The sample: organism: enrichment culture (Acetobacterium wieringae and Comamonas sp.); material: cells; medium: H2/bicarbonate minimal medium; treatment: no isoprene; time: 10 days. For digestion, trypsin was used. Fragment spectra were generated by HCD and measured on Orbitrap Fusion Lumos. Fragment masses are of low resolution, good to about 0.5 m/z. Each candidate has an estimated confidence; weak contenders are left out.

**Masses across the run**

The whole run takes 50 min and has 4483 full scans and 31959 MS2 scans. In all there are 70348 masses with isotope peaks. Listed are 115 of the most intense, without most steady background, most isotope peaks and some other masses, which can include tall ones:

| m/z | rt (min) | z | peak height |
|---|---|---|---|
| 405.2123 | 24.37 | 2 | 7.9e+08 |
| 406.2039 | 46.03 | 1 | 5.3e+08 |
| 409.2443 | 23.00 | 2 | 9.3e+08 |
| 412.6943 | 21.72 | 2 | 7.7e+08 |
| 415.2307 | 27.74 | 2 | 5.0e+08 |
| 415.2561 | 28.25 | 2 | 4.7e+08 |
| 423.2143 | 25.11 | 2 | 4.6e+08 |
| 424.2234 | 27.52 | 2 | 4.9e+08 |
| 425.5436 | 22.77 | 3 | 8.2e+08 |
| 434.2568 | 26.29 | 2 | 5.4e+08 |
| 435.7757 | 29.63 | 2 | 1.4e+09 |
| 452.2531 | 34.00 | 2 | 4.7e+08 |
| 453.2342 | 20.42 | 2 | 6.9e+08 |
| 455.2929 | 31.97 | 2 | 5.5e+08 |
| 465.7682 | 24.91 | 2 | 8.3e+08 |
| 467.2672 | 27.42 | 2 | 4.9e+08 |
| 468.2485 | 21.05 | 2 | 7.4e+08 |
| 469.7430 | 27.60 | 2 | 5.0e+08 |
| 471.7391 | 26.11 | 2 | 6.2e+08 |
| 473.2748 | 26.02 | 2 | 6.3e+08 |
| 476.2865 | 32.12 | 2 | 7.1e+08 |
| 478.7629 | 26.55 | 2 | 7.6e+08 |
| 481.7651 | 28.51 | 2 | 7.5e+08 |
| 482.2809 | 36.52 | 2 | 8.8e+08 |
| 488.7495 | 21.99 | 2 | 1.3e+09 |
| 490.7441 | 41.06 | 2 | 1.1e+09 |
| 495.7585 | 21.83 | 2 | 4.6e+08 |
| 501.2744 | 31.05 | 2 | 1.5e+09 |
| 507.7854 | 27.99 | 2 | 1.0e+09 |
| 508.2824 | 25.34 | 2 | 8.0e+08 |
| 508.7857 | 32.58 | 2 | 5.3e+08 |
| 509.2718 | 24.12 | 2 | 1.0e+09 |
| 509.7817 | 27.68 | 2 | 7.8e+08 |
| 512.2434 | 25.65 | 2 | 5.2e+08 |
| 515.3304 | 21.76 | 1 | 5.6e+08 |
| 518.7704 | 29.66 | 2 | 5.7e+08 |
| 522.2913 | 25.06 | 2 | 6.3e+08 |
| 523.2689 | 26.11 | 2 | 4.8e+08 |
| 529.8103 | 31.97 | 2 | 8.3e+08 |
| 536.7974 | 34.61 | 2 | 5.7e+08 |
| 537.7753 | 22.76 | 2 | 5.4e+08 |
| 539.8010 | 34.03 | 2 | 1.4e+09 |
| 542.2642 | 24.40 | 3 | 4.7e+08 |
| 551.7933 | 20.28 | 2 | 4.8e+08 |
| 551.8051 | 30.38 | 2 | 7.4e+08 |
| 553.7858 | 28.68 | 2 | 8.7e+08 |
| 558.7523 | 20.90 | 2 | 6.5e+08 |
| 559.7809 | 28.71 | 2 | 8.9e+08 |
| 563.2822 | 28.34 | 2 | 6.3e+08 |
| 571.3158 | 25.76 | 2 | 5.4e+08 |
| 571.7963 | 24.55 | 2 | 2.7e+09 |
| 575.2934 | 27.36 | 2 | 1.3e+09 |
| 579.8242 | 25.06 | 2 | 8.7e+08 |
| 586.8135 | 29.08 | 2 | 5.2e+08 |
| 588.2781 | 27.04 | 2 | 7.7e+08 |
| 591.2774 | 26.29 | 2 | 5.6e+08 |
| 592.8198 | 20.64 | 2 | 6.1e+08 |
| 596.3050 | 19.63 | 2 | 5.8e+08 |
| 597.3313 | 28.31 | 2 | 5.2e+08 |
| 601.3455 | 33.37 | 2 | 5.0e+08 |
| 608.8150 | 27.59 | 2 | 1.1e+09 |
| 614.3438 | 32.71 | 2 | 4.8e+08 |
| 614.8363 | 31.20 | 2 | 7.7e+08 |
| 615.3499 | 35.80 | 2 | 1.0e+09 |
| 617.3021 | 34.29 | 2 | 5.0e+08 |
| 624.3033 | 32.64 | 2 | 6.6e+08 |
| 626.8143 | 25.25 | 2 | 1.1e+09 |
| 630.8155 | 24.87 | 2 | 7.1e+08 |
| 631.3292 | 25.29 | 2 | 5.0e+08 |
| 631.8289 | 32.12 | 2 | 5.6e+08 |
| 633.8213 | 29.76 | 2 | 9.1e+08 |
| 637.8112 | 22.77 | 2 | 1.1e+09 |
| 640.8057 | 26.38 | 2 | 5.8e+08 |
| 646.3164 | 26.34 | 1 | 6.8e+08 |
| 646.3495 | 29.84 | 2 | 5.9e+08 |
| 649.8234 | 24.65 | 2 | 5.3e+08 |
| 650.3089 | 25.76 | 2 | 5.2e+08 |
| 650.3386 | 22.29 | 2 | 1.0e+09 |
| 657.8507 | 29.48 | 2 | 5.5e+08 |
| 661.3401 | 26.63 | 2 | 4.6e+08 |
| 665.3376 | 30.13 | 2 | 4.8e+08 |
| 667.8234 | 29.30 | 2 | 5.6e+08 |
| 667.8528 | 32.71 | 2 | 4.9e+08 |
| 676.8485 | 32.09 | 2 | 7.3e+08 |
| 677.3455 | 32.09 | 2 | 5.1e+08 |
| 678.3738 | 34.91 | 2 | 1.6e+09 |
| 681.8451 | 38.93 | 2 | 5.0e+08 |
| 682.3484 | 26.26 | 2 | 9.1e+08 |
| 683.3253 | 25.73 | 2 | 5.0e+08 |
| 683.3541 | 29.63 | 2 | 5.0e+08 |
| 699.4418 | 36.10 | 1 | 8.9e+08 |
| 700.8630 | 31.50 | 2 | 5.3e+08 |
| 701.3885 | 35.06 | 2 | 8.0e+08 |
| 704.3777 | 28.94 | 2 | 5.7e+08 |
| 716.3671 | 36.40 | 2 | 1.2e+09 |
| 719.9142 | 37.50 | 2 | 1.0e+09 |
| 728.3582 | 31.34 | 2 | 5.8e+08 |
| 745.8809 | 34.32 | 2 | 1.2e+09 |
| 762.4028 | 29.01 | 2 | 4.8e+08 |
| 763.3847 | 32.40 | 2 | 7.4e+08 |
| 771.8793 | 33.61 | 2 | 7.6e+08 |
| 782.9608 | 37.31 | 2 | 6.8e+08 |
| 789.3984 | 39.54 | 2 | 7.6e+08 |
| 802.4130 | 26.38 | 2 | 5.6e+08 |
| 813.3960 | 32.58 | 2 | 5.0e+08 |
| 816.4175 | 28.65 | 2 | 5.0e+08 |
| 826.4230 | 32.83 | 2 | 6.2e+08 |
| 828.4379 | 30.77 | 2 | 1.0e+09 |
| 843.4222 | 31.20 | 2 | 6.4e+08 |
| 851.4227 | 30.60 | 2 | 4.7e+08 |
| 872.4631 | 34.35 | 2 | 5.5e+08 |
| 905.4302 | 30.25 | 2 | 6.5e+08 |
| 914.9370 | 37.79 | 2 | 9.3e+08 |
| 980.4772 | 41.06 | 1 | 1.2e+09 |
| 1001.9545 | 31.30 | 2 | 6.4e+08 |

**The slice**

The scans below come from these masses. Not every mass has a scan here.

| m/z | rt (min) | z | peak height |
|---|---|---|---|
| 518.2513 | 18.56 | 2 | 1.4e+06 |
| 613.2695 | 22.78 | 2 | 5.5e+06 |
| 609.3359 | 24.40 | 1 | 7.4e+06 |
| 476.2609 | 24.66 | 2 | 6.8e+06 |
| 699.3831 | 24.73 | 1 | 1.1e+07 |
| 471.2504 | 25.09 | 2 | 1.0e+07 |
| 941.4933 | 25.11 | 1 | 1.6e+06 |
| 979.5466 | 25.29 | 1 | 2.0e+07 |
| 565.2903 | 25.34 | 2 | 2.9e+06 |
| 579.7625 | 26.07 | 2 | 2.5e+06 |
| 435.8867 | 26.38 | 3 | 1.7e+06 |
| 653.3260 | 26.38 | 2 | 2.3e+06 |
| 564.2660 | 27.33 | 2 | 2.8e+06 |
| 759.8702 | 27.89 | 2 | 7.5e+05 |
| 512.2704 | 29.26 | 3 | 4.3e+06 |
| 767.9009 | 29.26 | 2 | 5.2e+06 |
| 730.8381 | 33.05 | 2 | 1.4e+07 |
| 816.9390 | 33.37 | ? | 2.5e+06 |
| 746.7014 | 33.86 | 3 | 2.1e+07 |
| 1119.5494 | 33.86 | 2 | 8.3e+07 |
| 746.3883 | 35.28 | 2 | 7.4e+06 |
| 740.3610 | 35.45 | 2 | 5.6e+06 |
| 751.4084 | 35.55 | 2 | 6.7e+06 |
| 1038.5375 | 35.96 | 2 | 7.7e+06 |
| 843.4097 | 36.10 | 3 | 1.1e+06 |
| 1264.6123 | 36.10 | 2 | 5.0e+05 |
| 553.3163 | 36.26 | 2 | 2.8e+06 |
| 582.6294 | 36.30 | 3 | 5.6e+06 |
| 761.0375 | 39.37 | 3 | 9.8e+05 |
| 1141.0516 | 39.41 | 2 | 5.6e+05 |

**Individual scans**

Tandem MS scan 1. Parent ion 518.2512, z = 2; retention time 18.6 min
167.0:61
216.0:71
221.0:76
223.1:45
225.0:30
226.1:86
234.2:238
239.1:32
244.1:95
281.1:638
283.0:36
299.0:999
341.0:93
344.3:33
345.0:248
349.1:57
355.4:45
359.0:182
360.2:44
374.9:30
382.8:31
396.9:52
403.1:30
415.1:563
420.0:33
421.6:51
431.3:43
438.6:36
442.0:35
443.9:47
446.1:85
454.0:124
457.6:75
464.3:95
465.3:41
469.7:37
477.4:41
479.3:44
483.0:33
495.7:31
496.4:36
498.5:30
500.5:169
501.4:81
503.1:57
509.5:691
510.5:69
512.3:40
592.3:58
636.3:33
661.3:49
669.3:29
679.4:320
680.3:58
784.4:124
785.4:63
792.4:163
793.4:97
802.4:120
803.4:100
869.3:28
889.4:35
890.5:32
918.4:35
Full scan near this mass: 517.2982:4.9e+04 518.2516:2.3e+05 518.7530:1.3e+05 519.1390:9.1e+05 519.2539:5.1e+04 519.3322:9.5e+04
Suggested sequence: ENLSKDDSK (0.99)
Identified fragments: 226.1 (b2-H2O+), 234.2 (y2+), 244.1 (b2+), 349.1 (y3+), 446.1 (y4-H2O+), 454.0 (y8++), 464.3 (y4+), 465.3 (y4+ isotope), 509.5 (prec-H2O++), 592.3 (y5+), 661.3 (y6-H2O+), 669.3 (b6-H2O+), 679.4 (y6+), 680.3 (y6+ isotope), 784.4 (b7-H2O+), 792.4 (y7+), 793.4 (y7+ isotope), 802.4 (b7+)

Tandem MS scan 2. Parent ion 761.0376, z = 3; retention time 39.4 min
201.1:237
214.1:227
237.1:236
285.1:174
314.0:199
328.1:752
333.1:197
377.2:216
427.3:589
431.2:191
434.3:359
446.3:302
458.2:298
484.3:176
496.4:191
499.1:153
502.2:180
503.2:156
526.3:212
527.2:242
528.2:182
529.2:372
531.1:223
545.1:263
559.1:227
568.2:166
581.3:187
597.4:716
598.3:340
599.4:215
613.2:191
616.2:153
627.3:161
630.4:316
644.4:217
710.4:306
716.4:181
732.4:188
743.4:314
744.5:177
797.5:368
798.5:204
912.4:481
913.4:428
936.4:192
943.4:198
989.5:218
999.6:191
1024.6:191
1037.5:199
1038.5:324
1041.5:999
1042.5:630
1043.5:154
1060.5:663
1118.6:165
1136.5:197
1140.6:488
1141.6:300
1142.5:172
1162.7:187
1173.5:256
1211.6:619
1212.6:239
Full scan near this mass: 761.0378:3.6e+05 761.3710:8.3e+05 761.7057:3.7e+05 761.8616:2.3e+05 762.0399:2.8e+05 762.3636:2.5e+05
Suggested sequence: (+43.01)-VANVVTNDDVAVEDSLYTTGR (0.85) / none of these (0.15)
Identified fragments: 214.1 (b2+), 328.1 (b3+), 333.1 (y3+), 427.3 (b4+), 434.3 (y4+), 526.3 (b5+), 597.4 (y5+), 598.3 (y5+ isotope), 627.3 (b6+), 710.4 (y6+), 797.5 (y7+), 798.5 (y7+ isotope), 912.4 (y8+), 943.4 (a9+), 1041.5 (y9+), 1042.5 (y9+ isotope), 1140.6 (y10+), 1211.6 (y11+), 1212.6 (y11+ isotope)

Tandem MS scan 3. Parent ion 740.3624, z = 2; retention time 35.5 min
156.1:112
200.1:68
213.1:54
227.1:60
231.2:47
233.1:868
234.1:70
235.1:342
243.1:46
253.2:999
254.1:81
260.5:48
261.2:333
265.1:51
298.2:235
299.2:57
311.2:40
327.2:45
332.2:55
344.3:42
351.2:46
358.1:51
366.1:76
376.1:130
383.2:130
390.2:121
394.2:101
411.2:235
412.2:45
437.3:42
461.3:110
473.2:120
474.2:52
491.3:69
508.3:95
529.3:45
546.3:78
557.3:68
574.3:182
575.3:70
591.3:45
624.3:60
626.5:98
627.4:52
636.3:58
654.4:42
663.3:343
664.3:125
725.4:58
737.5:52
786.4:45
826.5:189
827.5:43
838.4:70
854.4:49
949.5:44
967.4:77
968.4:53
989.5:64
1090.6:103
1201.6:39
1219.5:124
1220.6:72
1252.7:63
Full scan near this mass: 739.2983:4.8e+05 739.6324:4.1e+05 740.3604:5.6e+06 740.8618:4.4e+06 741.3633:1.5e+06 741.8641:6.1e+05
Suggested sequence: FIETYYPEAIPH (0.99)
Identified fragments: 156.1 (y1+), 233.1 (a2+), 235.1 (y2-H2O+), 243.1 (b2-H2O+), 253.2 (y2+), 261.2 (b2+), 332.2 (y6++), 366.1 (y3+), 390.2 (b3+), 437.3 (y4+), 473.2 (b4-H2O+), 474.2 (b4-H2O+ isotope), 491.3 (b4+), 636.3 (b5-H2O+), 654.4 (b5+), 663.3 (y6+), 664.3 (y6+ isotope), 826.5 (y7+), 827.5 (y7+ isotope), 989.5 (y8+), 1090.6 (y9+), 1201.6 (y10-H2O+), 1219.5 (y10+), 1220.6 (y10+ isotope)

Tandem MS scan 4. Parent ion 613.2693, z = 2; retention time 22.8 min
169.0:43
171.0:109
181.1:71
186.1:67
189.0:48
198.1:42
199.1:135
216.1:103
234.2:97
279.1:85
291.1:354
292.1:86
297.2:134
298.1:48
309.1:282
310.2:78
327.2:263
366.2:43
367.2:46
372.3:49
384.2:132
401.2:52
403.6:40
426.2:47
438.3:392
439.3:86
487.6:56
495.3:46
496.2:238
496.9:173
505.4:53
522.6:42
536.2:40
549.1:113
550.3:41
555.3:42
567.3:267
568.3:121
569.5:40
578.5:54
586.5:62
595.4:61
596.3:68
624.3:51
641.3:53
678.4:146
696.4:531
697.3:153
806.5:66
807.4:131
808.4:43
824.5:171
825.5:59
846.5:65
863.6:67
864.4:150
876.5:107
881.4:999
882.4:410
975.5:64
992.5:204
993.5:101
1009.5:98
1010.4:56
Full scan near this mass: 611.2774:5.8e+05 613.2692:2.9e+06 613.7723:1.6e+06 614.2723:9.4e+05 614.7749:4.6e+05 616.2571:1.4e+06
Suggested sequence: ESQGQEEFGSK (0.99)
Identified fragments: 189.0 (a2+), 199.1 (b2-H2O+), 216.1 (y2-H2O+), 234.2 (y2+), 291.1 (y3+), 327.2 (b3-H2O+), 384.2 (b4-H2O+), 438.3 (y4+), 439.3 (y4+ isotope), 496.2 (y9-H2O++), 505.4 (y9++), 567.3 (y5+), 568.3 (y5+ isotope), 641.3 (b6-H2O+), 678.4 (y6-H2O+), 696.4 (y6+), 697.3 (y6+ isotope), 807.4 (y7-NH3+), 808.4 (y7-NH3+ isotope), 824.5 (y7+), 825.5 (y7+ isotope), 864.4 (y8-NH3+), 881.4 (y8+), 882.4 (y8+ isotope), 975.5 (b9-NH3+), 992.5 (b9+), 993.5 (b9+ isotope), 1009.5 (y9+), 1010.4 (y9+ isotope)

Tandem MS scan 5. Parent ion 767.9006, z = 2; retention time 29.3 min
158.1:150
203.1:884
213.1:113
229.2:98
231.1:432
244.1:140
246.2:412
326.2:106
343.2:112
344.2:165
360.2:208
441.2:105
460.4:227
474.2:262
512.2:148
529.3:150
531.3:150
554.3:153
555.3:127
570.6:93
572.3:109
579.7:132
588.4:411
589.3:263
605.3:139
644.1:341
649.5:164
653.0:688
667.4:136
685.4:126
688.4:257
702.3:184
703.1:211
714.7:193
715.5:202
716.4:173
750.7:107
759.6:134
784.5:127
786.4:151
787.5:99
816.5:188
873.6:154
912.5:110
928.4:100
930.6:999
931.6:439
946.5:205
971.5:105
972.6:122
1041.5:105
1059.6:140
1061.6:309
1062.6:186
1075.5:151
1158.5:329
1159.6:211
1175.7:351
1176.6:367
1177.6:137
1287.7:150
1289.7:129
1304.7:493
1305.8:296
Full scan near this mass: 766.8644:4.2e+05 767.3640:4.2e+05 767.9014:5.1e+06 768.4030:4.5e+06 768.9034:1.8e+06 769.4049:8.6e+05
Suggested sequence: MVENMGGKVETIVK (0.99)
Identified fragments: 203.1 (a2+), 213.1 (b2-H2O+), 229.2 (y2-NH3+), 231.1 (b2+), 246.2 (y2+), 360.2 (b3+), 460.4 (y4+), 474.2 (b4+), 531.3 (y10++), 588.4 (y11++), 605.3 (b5+), 644.1 (y12-H2O++), 653.0 (y12++), 688.4 (y6+), 702.3 (b7-NH3+ or y13++), 816.5 (y7+), 873.6 (y8+), 928.4 (b9-H2O+), 930.6 (y9+), 931.6 (y9+ isotope), 946.5 (b9+), 1061.6 (y10+), 1062.6 (y10+ isotope), 1075.5 (b10+), 1158.5 (b11-H2O+), 1175.7 (y11+), 1176.6 (b11+), 1177.6 (b11+ isotope), 1287.7 (y12-NH3+), 1289.7 (b12+), 1304.7 (y12+), 1305.8 (y12+ isotope)

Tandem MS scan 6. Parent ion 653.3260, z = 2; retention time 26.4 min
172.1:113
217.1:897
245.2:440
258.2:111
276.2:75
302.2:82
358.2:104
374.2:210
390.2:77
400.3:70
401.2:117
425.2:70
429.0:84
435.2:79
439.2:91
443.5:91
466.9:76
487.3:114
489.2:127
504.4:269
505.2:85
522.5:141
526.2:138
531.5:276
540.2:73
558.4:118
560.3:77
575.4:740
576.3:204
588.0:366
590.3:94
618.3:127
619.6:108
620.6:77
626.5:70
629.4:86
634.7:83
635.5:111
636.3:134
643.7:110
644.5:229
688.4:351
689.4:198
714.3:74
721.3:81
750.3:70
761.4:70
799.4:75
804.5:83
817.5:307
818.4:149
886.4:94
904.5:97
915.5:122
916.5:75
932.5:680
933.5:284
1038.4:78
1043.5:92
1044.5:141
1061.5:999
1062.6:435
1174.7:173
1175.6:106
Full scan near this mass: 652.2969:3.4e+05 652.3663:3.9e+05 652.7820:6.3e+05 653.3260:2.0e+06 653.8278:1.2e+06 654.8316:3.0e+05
Suggested sequence: MLEDEIANSRK (0.99)
Identified fragments: 217.1 (a2+), 245.2 (b2+), 374.2 (b3+), 390.2 (y3+), 400.3 (y7-H2O++), 466.9 (y8++), 487.3 (y4-NH3+), 489.2 (b4+), 504.4 (y4+), 505.2 (y4+ isotope), 531.5 (y9++), 575.4 (y5+), 576.3 (y5+ isotope), 588.0 (y10++), 618.3 (b5+), 644.5 (prec-H2O++), 688.4 (y6+), 689.4 (y6+ isotope), 714.3 (b6-NH3+), 799.4 (y7-H2O+), 817.5 (y7+), 818.4 (y7+ isotope), 915.5 (y8-NH3+), 932.5 (y8+), 933.5 (y8+ isotope), 1043.5 (y9-H2O+), 1044.5 (y9-NH3+), 1061.5 (y9+), 1062.6 (y9+ isotope), 1174.7 (y10+), 1175.6 (y10+ isotope)

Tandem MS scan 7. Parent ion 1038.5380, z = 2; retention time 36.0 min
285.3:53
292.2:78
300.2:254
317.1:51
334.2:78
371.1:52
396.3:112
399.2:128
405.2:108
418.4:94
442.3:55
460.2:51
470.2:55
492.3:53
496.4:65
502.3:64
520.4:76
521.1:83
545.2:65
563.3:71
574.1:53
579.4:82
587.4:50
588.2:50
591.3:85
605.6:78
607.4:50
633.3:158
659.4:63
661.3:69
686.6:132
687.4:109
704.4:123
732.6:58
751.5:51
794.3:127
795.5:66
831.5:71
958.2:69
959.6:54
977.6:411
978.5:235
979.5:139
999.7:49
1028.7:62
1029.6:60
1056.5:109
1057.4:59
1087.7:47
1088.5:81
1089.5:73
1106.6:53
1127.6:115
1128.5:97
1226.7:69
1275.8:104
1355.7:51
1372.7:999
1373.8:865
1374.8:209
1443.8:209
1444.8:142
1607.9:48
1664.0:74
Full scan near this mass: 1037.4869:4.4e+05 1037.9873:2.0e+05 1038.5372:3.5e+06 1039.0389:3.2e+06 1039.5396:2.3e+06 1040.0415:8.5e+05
Suggested sequence: LADLGYAPGLQPEGDYVAVK (0.99)
Identified fragments: 300.2 (b3+), 396.3 (b4-NH3+), 442.3 (a5+), 470.2 (b5+), 579.4 (y5+), 633.3 (b6+), 704.4 (b7+), 751.5 (y7+), 959.6 (y9-H2O+), 977.6 (y9+), 978.5 (y9+ isotope), 1087.7 (y10-H2O+), 1088.5 (y10-NH3+), 1275.8 (y12+), 1355.7 (y13-NH3+), 1372.7 (y13+), 1373.8 (y13+ isotope), 1443.8 (y14+), 1444.8 (y14+ isotope), 1664.0 (y16+)

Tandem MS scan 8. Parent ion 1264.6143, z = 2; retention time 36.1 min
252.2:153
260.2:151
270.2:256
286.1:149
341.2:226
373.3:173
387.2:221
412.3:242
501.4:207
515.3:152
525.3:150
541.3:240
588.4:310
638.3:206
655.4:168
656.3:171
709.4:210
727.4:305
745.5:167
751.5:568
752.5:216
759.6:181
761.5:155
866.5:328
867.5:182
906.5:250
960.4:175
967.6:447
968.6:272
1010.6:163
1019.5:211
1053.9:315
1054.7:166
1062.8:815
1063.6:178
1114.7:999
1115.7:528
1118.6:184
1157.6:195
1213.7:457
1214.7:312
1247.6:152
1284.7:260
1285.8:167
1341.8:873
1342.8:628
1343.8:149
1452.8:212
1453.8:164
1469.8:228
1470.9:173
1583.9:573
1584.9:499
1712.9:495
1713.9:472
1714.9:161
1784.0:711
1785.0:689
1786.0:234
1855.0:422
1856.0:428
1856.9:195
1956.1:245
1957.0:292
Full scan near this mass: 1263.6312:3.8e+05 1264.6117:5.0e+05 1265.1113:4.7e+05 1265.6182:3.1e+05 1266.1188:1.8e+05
Suggested sequence: TDSTPATAAENQGAVFTDYSGAIIK (0.99)
Identified fragments: 260.2 (y2+), 286.1 (b3-H2O+), 373.3 (y3+), 387.2 (b4-H2O+), 501.4 (y5+), 588.4 (y6+), 656.3 (b7-H2O+), 727.4 (b8-H2O+), 745.5 (b8+), 751.5 (y7+), 752.5 (y7+ isotope), 866.5 (y8+), 867.5 (y8+ isotope), 967.6 (y9+), 968.6 (y9+ isotope), 1062.8 (y21++), 1114.7 (y10+), 1115.7 (y10+ isotope), 1213.7 (y11+), 1214.7 (y11+ isotope), 1284.7 (y12+), 1285.8 (y12+ isotope), 1341.8 (y13+), 1342.8 (y13+ isotope), 1452.8 (y14-NH3+), 1453.8 (y14-NH3+ isotope), 1469.8 (y14+), 1470.9 (y14+ isotope), 1583.9 (y15+), 1584.9 (y15+ isotope), 1712.9 (y16+), 1713.9 (y16+ isotope), 1784.0 (y17+), 1785.0 (y17+ isotope), 1855.0 (y18+), 1856.0 (y18+ isotope), 1956.1 (y19+), 1957.0 (y19+ isotope)

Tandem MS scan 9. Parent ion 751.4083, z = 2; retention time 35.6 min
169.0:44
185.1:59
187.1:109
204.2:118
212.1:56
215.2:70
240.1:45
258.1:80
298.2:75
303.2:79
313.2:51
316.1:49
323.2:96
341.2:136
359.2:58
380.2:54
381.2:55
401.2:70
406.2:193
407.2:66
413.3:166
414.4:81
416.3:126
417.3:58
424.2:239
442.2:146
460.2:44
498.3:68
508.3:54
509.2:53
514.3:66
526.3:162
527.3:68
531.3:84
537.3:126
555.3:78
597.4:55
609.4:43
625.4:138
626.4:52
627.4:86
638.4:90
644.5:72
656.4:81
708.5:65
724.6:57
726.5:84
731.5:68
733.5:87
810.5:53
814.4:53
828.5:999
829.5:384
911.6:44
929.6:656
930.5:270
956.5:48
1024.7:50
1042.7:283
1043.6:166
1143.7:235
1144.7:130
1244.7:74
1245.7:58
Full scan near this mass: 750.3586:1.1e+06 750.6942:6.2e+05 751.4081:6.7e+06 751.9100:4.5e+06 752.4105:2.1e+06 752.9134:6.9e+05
Suggested sequence: EGATTLTPSLDLVGK (0.99)
Identified fragments: 169.0 (b2-H2O+), 187.1 (b2+), 204.2 (y2+), 240.1 (b3-H2O+), 258.1 (b3+), 303.2 (y3+), 341.2 (b4-H2O+), 359.2 (b4+), 416.3 (y4+), 442.2 (b5-H2O+), 460.2 (b5+), 514.3 (y5-NH3+), 531.3 (y5+), 555.3 (b6-H2O+), 627.4 (y6-NH3+), 644.5 (y6+), 656.4 (b7-H2O+), 731.5 (y7+), 810.5 (y8-H2O+), 828.5 (y8+), 829.5 (y8+ isotope), 911.6 (y9-H2O+), 929.6 (y9+), 930.5 (y9+ isotope), 1024.7 (y10-H2O+), 1042.7 (y10+), 1043.6 (y10+ isotope), 1143.7 (y11+), 1144.7 (y11+ isotope), 1244.7 (y12+), 1245.7 (y12+ isotope)

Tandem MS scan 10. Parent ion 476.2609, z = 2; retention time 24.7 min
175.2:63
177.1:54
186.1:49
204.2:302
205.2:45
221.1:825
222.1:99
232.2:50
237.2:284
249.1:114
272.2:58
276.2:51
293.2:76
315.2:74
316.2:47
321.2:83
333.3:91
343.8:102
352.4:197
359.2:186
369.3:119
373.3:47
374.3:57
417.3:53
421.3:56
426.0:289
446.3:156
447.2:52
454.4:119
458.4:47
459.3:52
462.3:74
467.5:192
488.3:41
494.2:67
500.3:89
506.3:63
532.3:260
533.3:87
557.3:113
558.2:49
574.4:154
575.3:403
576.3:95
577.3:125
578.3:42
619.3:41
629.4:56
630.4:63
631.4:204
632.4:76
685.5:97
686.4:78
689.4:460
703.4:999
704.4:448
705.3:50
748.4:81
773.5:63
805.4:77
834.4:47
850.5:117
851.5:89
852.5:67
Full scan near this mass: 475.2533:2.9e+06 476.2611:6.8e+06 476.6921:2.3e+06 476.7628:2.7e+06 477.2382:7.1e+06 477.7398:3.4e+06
Suggested sequence: TFKELEGK (0.99)
Identified fragments: 186.1 (y2-H2O+), 204.2 (y2+), 221.1 (a2+), 249.1 (b2+), 315.2 (y3-H2O+), 333.3 (y3+), 352.4 (y6++), 359.2 (b3-H2O+), 426.0 (y7++), 446.3 (y4+), 447.2 (y4+ isotope), 467.5 (prec-H2O++), 488.3 (b4-H2O+), 506.3 (b4+), 557.3 (y5-H2O+), 558.2 (y5-H2O+ isotope), 575.3 (y5+), 576.3 (y5+ isotope), 619.3 (b5+), 685.5 (y6-H2O+), 703.4 (y6+), 704.4 (y6+ isotope), 748.4 (b6+), 805.4 (b7+), 850.5 (y7+)

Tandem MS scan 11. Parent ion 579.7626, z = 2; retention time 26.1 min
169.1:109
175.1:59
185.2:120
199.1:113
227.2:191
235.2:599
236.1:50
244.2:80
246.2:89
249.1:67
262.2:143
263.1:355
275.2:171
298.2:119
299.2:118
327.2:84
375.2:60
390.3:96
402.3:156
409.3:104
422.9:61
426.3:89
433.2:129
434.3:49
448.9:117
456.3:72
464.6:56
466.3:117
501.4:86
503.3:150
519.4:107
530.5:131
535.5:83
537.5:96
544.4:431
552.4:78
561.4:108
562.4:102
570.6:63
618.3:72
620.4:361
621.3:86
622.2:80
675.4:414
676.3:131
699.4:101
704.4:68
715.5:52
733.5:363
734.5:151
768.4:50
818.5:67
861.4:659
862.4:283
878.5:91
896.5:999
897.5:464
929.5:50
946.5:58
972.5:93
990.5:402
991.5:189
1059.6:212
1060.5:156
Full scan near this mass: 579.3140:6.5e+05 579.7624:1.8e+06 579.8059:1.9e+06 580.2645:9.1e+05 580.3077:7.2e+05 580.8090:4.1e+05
Suggested sequence: APEWGDQEAR (0.99)
Identified fragments: 169.1 (b2+), 175.1 (y1+), 246.2 (y2+), 298.2 (b3+), 375.2 (y3+), 456.3 (a4+), 466.3 (b4-H2O+), 503.3 (y4+), 544.4 (y9++), 618.3 (y5+), 675.4 (y6+), 676.3 (y6+ isotope), 861.4 (y7+), 862.4 (y7+ isotope), 972.5 (y8-H2O+), 990.5 (y8+), 991.5 (y8+ isotope)

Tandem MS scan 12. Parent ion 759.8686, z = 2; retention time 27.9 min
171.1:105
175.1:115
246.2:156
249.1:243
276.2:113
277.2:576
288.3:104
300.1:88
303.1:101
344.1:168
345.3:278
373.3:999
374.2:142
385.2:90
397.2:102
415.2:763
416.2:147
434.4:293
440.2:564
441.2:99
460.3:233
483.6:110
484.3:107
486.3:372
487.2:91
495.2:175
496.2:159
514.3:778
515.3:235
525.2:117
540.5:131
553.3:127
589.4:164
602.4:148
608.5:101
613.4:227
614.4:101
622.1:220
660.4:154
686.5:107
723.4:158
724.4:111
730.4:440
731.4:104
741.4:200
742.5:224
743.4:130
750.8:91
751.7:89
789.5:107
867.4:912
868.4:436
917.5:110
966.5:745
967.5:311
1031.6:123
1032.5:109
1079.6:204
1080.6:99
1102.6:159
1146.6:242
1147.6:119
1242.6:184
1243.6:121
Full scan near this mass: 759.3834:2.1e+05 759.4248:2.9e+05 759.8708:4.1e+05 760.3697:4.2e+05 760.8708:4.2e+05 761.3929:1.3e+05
Suggested sequence: FEYIVHQNDPTR (0.99)
Identified fragments: 175.1 (y1+), 249.1 (a2+), 276.2 (y2+), 277.2 (b2+), 373.3 (y3+), 374.2 (y3+ isotope), 434.4 (y7++), 440.2 (b3+), 441.2 (b3+ isotope), 525.2 (a4+), 540.5 (y9++), 553.3 (b4+), 602.4 (y5+), 622.1 (y10++), 686.5 (y11++), 730.4 (y6+), 731.4 (y6+ isotope), 750.8 (prec-H2O++), 789.5 (b6+), 867.4 (y7+), 868.4 (y7+ isotope), 917.5 (b7+), 966.5 (y8+), 967.5 (y8+ isotope), 1031.6 (b8+), 1079.6 (y9+), 1080.6 (y9+ isotope), 1146.6 (b9+), 1147.6 (b9+ isotope), 1242.6 (y10+)

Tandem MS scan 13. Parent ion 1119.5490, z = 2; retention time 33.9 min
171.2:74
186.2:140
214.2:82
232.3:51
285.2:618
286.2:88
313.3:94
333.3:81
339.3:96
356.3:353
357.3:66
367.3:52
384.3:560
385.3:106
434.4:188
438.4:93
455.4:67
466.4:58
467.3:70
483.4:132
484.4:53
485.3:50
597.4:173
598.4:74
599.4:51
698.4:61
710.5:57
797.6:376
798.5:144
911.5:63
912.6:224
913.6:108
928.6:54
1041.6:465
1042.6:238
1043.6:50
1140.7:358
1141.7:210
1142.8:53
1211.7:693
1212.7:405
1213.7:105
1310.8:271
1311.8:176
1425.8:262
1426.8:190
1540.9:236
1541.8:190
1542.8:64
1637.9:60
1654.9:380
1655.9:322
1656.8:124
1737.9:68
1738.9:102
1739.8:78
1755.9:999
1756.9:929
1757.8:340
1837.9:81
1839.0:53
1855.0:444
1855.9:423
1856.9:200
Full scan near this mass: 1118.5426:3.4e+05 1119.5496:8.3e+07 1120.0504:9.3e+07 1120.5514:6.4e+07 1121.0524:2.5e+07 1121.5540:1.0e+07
Relative to scan 2, this peptide measures about 43.01 Da lighter. Shared peaks include that scan's y4+, y5+, y6+, y7+, y8+, y9+, y10+ and y11+. Moved by the same mass: scan 2's b2+ to 171.2, b3+ to 285.2, b4+ to 384.3, b5+ to 483.4.
Suggested sequence: VANVVTNDDVAVEDSLYTTGR (0.99)
Identified fragments: 171.2 (b2+), 214.2 (y2-H2O+), 232.3 (y2+), 285.2 (b3+), 333.3 (y3+), 356.3 (a4+), 367.3 (b4-NH3+), 384.3 (b4+), 385.3 (b4+ isotope), 434.4 (y4+), 455.4 (a5+), 466.4 (b5-NH3+), 483.4 (b5+), 484.4 (b5+ isotope), 597.4 (y5+), 598.4 (y5+ isotope), 698.4 (b7+), 710.5 (y6+), 797.6 (y7+), 798.5 (y7+ isotope), 911.5 (b9-NH3+), 912.6 (y8+), 913.6 (y8+ isotope), 928.6 (b9+), 1041.6 (y9+), 1042.6 (y9+ isotope), 1140.7 (y10+), 1141.7 (y10+ isotope), 1211.7 (y11+), 1212.7 (y11+ isotope), 1310.8 (y12+), 1311.8 (y12+ isotope), 1425.8 (y13+), 1426.8 (y13+ isotope), 1540.9 (y14+), 1541.8 (y14+ isotope), 1637.9 (y15-NH3+), 1654.9 (y15+), 1655.9 (y15+ isotope), 1737.9 (y16-H2O+), 1738.9 (y16-NH3+), 1739.8 (y16-NH3+ isotope), 1755.9 (y16+), 1756.9 (y16+ isotope), 1837.9 (y17-NH3+), 1839.0 (y17-NH3+ isotope), 1855.0 (y17+), 1855.9 (y17+ isotope)

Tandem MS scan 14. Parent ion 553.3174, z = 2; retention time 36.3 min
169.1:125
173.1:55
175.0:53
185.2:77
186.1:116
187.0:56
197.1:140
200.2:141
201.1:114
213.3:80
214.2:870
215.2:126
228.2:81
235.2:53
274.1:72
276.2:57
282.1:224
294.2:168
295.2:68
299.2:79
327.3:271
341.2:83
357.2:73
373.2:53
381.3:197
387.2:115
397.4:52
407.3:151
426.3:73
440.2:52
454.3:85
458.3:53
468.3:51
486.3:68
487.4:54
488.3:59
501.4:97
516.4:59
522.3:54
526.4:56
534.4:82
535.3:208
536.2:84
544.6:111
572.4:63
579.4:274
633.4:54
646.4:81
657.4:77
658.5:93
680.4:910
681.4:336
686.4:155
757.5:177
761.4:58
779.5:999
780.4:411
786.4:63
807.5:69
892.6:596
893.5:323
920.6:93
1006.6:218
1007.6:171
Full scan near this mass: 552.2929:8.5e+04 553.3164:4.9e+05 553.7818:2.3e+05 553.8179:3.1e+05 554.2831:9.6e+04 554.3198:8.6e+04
Suggested sequence: VNIVTGDLFK (0.99)
Identified fragments: 186.1 (a2+), 197.1 (b2-NH3+), 214.2 (b2+), 276.2 (y2-H2O+), 294.2 (y2+), 299.2 (a3+), 327.3 (b3+), 381.3 (y7-H2O++), 407.3 (y3+), 426.3 (b4+), 522.3 (y4+), 544.6 (prec-H2O++), 579.4 (y5+), 680.4 (y6+), 681.4 (y6+ isotope), 761.4 (y7-H2O+), 779.5 (y7+), 780.4 (y7+ isotope), 892.6 (y8+), 893.5 (y8+ isotope), 1006.6 (y9+), 1007.6 (y9+ isotope)

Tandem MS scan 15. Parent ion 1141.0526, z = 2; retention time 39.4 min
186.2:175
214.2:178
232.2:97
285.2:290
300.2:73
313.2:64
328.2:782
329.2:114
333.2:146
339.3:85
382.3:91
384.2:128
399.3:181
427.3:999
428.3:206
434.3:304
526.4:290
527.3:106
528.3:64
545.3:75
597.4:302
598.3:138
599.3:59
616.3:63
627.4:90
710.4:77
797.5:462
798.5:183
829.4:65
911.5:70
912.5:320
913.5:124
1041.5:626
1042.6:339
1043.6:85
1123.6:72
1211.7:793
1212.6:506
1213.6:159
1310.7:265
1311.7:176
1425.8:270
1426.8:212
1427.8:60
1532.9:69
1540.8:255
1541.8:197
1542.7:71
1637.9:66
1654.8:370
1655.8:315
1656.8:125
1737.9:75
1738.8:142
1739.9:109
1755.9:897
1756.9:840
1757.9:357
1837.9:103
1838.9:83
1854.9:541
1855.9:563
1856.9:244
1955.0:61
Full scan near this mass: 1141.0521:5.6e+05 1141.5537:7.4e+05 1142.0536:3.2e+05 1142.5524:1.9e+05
The same neutral mass as scan 2, at another charge and at about the same time. Shared peaks include scan 2's y3+, y4+, y5+, y6+, y7+, y8+, y9+ and y11+.
Suggested sequence: (+43.01)-VANVVTNDDVAVEDSLYTTGR (0.85) / none of these (0.15)
Identified fragments: 186.2 (a2+), 214.2 (b2+), 232.2 (y2+), 300.2 (a3+), 328.2 (b3+), 333.2 (y3+), 399.3 (a4+), 427.3 (b4+), 428.3 (b4+ isotope), 434.3 (y4+), 526.4 (b5+), 527.3 (b5+ isotope), 597.4 (y5+), 598.3 (y5+ isotope), 627.4 (b6+), 710.4 (y6+), 797.5 (y7+), 798.5 (y7+ isotope), 912.5 (y8+), 913.5 (y8+ isotope), 1041.5 (y9+), 1042.6 (y9+ isotope), 1211.7 (y11+), 1212.6 (y11+ isotope), 1310.7 (y12+), 1311.7 (y12+ isotope), 1425.8 (y13+), 1426.8 (y13+ isotope), 1540.8 (y14+), 1541.8 (y14+ isotope), 1637.9 (y15-NH3+), 1654.8 (y15+), 1655.8 (y15+ isotope), 1737.9 (y16-H2O+), 1738.8 (y16-NH3+), 1739.9 (y16-NH3+ isotope), 1755.9 (y16+), 1756.9 (y16+ isotope), 1837.9 (y17-NH3+), 1838.9 (y17-NH3+ isotope), 1854.9 (y17+), 1855.9 (y17+ isotope)

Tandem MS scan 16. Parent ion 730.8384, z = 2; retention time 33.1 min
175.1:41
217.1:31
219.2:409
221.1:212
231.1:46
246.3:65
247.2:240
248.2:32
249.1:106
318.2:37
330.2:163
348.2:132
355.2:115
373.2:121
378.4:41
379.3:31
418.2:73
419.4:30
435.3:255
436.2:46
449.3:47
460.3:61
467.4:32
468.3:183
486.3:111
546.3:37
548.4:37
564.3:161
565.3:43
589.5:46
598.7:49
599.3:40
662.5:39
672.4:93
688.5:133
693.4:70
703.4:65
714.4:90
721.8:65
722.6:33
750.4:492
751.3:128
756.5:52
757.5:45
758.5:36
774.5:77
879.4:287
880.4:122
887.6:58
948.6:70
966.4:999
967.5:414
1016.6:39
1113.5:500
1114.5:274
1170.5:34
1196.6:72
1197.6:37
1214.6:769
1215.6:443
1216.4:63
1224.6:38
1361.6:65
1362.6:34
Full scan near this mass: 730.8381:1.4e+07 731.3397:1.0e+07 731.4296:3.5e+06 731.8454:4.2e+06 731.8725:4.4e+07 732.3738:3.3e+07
Suggested sequence: VFTFSEGEEPYR (0.99)
Identified fragments: 175.1 (y1+), 219.2 (a2+), 247.2 (b2+), 330.2 (b3-H2O+), 348.2 (b3+), 418.2 (y3-NH3+), 435.3 (y3+), 436.2 (y3+ isotope), 467.4 (a4+), 546.3 (y4-H2O+), 564.3 (y4+ or b5-H2O+), 672.4 (y11-H2O++), 750.4 (y6+), 751.3 (y6+ isotope), 879.4 (y7+), 880.4 (y7+ isotope), 948.6 (y8-H2O+), 966.4 (y8+), 967.5 (y8+ isotope), 1113.5 (y9+), 1114.5 (y9+ isotope), 1196.6 (y10-H2O+), 1214.6 (y10+), 1215.6 (y10+ isotope), 1361.6 (y11+), 1362.6 (y11+ isotope)

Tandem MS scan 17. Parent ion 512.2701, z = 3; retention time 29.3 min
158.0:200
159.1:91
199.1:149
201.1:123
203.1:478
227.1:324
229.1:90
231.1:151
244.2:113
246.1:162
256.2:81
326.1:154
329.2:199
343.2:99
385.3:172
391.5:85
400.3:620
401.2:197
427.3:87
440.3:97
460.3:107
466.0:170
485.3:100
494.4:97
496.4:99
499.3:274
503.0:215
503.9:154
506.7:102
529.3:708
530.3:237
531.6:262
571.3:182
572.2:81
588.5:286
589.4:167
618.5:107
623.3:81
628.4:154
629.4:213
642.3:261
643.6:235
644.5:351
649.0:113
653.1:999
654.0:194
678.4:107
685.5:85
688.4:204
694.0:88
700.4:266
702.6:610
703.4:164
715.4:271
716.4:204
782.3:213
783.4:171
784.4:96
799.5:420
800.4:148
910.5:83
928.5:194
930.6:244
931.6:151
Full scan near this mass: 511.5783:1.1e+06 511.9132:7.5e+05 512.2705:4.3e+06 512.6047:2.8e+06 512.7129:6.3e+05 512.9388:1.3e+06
The same neutral mass as scan 5, at another charge and at about the same time. Shared peaks include scan 5's b2+, y2+, y4+, y6+, y9+, y10++, y11++ and y12++.
Suggested sequence: MVENMGGKVETIVK (0.99)
Identified fragments: 203.1 (a2+), 231.1 (b2+), 246.1 (y2+), 460.3 (y4+), 466.0 (y9++), 529.3 (b10-H2O++), 531.6 (y10++), 571.3 (y5-H2O+), 572.2 (y5-H2O+ isotope), 588.5 (y11++), 653.1 (y12++), 688.4 (y6+), 702.6 (y13++), 930.6 (y9+), 931.6 (y9+ isotope)

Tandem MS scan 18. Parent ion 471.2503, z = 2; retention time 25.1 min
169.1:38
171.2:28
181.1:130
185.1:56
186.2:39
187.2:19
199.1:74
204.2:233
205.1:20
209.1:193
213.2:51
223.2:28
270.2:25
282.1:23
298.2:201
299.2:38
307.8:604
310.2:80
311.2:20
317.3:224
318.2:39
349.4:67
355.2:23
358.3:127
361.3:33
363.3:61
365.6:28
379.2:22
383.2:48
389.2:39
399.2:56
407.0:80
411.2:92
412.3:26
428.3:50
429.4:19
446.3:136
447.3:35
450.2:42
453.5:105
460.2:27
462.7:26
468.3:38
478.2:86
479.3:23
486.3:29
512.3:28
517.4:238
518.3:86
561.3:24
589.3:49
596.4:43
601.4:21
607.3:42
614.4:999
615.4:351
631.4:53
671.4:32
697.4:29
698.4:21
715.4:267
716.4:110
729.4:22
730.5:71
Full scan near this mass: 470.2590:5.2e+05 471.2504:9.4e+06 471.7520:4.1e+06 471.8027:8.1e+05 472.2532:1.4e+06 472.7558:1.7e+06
Suggested sequence: EPTPAEIGK (0.99)
Identified fragments: 199.1 (a2+), 204.2 (y2+), 209.1 (b2-H2O+), 307.8 (y6++), 310.2 (b3-H2O+), 317.3 (y3+), 358.3 (y7++), 407.0 (y8++), 428.3 (y4-H2O+), 446.3 (y4+), 447.3 (y4+ isotope), 468.3 (a5+), 478.2 (b5-H2O+), 479.3 (b5-H2O+ isotope), 517.4 (y5+), 518.3 (y5+ isotope), 596.4 (y6-H2O+), 607.3 (b6-H2O+), 614.4 (y6+), 615.4 (y6+ isotope), 697.4 (y7-H2O+), 715.4 (y7+), 716.4 (y7+ isotope)

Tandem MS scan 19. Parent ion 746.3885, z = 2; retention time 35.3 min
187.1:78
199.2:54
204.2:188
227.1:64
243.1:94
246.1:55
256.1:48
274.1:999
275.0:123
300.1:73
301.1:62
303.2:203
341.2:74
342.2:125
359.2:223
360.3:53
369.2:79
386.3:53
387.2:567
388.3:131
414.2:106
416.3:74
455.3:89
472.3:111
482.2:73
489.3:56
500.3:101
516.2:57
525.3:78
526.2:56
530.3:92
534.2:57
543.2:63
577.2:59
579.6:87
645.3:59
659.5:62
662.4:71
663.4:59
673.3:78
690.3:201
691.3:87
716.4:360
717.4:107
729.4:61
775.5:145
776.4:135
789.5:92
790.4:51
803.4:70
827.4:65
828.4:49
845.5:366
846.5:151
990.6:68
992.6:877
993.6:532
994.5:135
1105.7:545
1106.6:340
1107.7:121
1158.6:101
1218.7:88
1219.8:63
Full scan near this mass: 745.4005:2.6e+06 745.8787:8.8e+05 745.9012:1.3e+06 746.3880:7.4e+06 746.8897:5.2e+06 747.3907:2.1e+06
Suggested sequence: SGEIIFEGENIVGK (0.99)
Identified fragments: 187.1 (y2-NH3+), 204.2 (y2+), 246.1 (a3+), 256.1 (b3-H2O+), 274.1 (b3+), 303.2 (y3+), 359.2 (a4+), 369.2 (b4-H2O+), 387.2 (b4+), 388.3 (b4+ isotope), 414.2 (y8-H2O++), 416.3 (y4+), 472.3 (a5+), 482.2 (b5-H2O+), 500.3 (b5+), 530.3 (y5+), 659.5 (y6+), 716.4 (y7+), 717.4 (y7+ isotope), 776.4 (b7+), 827.4 (y8-H2O+), 845.5 (y8+), 846.5 (y8+ isotope), 992.6 (y9+), 993.6 (y9+ isotope), 1105.7 (y10+), 1106.6 (y10+ isotope), 1218.7 (y11+), 1219.8 (y11+ isotope)

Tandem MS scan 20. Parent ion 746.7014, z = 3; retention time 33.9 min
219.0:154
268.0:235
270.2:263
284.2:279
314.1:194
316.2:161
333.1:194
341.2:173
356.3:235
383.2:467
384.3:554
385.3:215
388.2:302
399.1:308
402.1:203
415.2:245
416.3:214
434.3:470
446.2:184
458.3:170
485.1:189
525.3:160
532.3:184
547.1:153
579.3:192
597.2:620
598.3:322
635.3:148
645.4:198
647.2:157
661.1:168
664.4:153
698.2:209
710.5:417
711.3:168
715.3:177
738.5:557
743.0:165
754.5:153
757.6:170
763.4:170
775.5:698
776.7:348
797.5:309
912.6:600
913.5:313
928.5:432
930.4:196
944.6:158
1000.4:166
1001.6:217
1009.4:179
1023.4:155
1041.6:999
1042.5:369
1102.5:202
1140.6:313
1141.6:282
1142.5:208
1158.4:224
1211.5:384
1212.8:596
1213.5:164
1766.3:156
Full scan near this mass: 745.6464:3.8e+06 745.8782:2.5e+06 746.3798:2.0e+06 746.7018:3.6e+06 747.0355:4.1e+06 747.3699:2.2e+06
The same neutral mass as scan 13, in a different charge state and at about the same time. Shared peaks include that scan's y4+, y5+, y6+, y7+, y8+, y9+, y10+ and y11+.
Suggested sequence: VANVVTNDDVAVEDSLYTTGR (0.99)
Identified fragments: 316.2 (y3-NH3+), 333.1 (y3+), 384.3 (b4+), 434.3 (y4+), 579.3 (y5-H2O+), 597.2 (y5+), 598.3 (y5+ isotope), 710.5 (y6+), 711.3 (y6+ isotope), 797.5 (y7+), 912.6 (y8+), 913.5 (y8+ isotope), 928.5 (b9+), 944.6 (b18-H2O++), 1023.4 (y9-H2O+ or b20-H2O++), 1041.6 (y9+), 1042.5 (y9+ isotope), 1140.6 (y10+), 1141.6 (y10+ isotope), 1211.5 (y11+)

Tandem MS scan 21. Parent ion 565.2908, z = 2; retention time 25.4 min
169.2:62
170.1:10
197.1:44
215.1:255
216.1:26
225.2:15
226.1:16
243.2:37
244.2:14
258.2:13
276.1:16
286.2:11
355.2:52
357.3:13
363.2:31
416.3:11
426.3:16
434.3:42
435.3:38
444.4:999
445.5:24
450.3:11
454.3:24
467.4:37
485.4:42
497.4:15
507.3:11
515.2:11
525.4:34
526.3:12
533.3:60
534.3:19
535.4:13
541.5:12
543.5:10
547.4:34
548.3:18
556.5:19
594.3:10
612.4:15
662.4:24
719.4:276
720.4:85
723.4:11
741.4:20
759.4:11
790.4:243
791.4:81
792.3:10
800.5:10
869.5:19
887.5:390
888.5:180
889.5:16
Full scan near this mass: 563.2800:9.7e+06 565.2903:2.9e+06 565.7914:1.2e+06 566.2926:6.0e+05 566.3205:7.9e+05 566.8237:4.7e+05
Suggested sequence: EIPAGEVASEK (0.99)
Identified fragments: 215.1 (a2+), 243.2 (b2+), 363.2 (y3+), 434.3 (y4+), 444.4 (y9++), 533.3 (y5+), 534.3 (y5+ isotope), 662.4 (y6+), 719.4 (y7+), 720.4 (y7+ isotope), 790.4 (y8+), 791.4 (y8+ isotope), 887.5 (y9+), 888.5 (y9+ isotope)

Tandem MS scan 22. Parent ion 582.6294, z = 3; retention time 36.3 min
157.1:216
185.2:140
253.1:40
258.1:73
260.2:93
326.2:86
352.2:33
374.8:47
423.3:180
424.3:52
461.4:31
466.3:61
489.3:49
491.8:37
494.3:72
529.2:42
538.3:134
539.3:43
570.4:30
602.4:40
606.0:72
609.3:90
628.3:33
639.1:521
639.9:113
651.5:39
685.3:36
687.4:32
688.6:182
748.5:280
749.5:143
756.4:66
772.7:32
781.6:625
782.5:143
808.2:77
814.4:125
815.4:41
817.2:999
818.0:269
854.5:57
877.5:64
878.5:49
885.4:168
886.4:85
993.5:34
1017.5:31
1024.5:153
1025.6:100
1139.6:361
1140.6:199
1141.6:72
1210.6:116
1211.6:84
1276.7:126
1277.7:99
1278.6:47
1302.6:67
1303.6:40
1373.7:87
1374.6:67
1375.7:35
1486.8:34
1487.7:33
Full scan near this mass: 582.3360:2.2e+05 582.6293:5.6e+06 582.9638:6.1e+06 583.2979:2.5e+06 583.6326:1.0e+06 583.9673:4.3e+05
Suggested sequence: IAGEVHDFEPLDYIK (0.99)
Identified fragments: 157.1 (a2+), 185.2 (b2+), 260.2 (y2+), 326.2 (y5++), 374.8 (y6++), 423.3 (y3+), 424.3 (y3+ isotope), 538.3 (y4+), 570.4 (y9++), 639.1 (y10++), 651.5 (y5+), 688.6 (y11++), 748.5 (y6+), 749.5 (y6+ isotope), 781.6 (y13++), 817.2 (y14++), 877.5 (y7+), 1024.5 (y8+), 1025.6 (y8+ isotope), 1139.6 (y9+), 1140.6 (y9+ isotope), 1276.7 (y10+), 1277.7 (y10+ isotope), 1486.8 (b13+)

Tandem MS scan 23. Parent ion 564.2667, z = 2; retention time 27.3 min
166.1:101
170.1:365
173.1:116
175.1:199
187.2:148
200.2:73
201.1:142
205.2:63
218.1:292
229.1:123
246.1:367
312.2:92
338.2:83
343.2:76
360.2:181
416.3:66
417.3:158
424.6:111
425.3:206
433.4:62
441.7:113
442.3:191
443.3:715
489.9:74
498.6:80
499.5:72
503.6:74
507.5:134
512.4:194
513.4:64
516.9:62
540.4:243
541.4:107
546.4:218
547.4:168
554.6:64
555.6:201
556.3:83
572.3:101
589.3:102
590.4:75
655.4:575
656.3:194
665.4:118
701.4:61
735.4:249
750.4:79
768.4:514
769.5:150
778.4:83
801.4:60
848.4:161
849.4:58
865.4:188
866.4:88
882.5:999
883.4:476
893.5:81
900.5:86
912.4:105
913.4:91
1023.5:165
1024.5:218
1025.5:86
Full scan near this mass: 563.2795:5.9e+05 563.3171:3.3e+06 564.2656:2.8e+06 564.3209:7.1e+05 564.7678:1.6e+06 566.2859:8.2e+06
Suggested sequence: NMNIDDLHR (0.99)
Identified fragments: 175.1 (y1+), 218.1 (a2+), 229.1 (b2-NH3+), 246.1 (b2+), 312.2 (y2+), 343.2 (b3-NH3+), 360.2 (b3+), 425.3 (y3+), 507.5 (y8++), 540.4 (y4+), 541.4 (y4+ isotope), 555.6 (prec-H2O++), 655.4 (y5+), 656.3 (y5+ isotope), 750.4 (y6-H2O+), 768.4 (y6+), 769.5 (y6+ isotope), 865.4 (y7-NH3+), 866.4 (y7-NH3+ isotope), 882.5 (y7+), 883.4 (y7+ isotope)

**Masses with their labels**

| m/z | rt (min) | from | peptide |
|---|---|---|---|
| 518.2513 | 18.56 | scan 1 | ENLSKDDSK |
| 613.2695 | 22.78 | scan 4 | ESQGQEEFGSK |
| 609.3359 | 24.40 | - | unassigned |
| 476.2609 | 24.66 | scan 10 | TFKELEGK |
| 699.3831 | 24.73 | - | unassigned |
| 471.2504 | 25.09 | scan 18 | EPTPAEIGK |
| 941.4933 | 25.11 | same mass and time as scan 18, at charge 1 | EPTPAEIGK |
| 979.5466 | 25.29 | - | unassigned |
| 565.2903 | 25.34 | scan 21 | EIPAGEVASEK |
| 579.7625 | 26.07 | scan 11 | APEWGDQEAR |
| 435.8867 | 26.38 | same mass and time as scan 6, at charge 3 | MLEDEIANSRK |
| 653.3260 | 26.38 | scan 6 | MLEDEIANSRK |
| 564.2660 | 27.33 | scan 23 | NMNIDDLHR |
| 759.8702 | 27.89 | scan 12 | FEYIVHQNDPTR |
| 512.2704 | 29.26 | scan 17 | MVENMGGKVETIVK |
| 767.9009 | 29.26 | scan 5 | MVENMGGKVETIVK |
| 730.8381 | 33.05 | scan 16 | VFTFSEGEEPYR |
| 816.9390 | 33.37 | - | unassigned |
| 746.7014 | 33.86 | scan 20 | VANVVTNDDVAVEDSLYTTGR |
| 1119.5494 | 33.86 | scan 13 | VANVVTNDDVAVEDSLYTTGR |
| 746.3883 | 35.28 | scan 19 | SGEIIFEGENIVGK |
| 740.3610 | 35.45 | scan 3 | FIETYYPEAIPH |
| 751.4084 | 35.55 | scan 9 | EGATTLTPSLDLVGK |
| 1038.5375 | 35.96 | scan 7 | LADLGYAPGLQPEGDYVAVK |
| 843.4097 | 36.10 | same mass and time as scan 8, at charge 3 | TDSTPATAAENQGAVFTDYSGAIIK |
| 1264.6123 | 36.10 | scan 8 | TDSTPATAAENQGAVFTDYSGAIIK |
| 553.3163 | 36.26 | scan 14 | VNIVTGDLFK |
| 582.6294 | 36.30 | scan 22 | IAGEVHDFEPLDYIK |
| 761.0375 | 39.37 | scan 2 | (+43.01)-VANVVTNDDVAVEDSLYTTGR |
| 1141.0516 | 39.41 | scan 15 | (+43.01)-VANVVTNDDVAVEDSLYTTGR |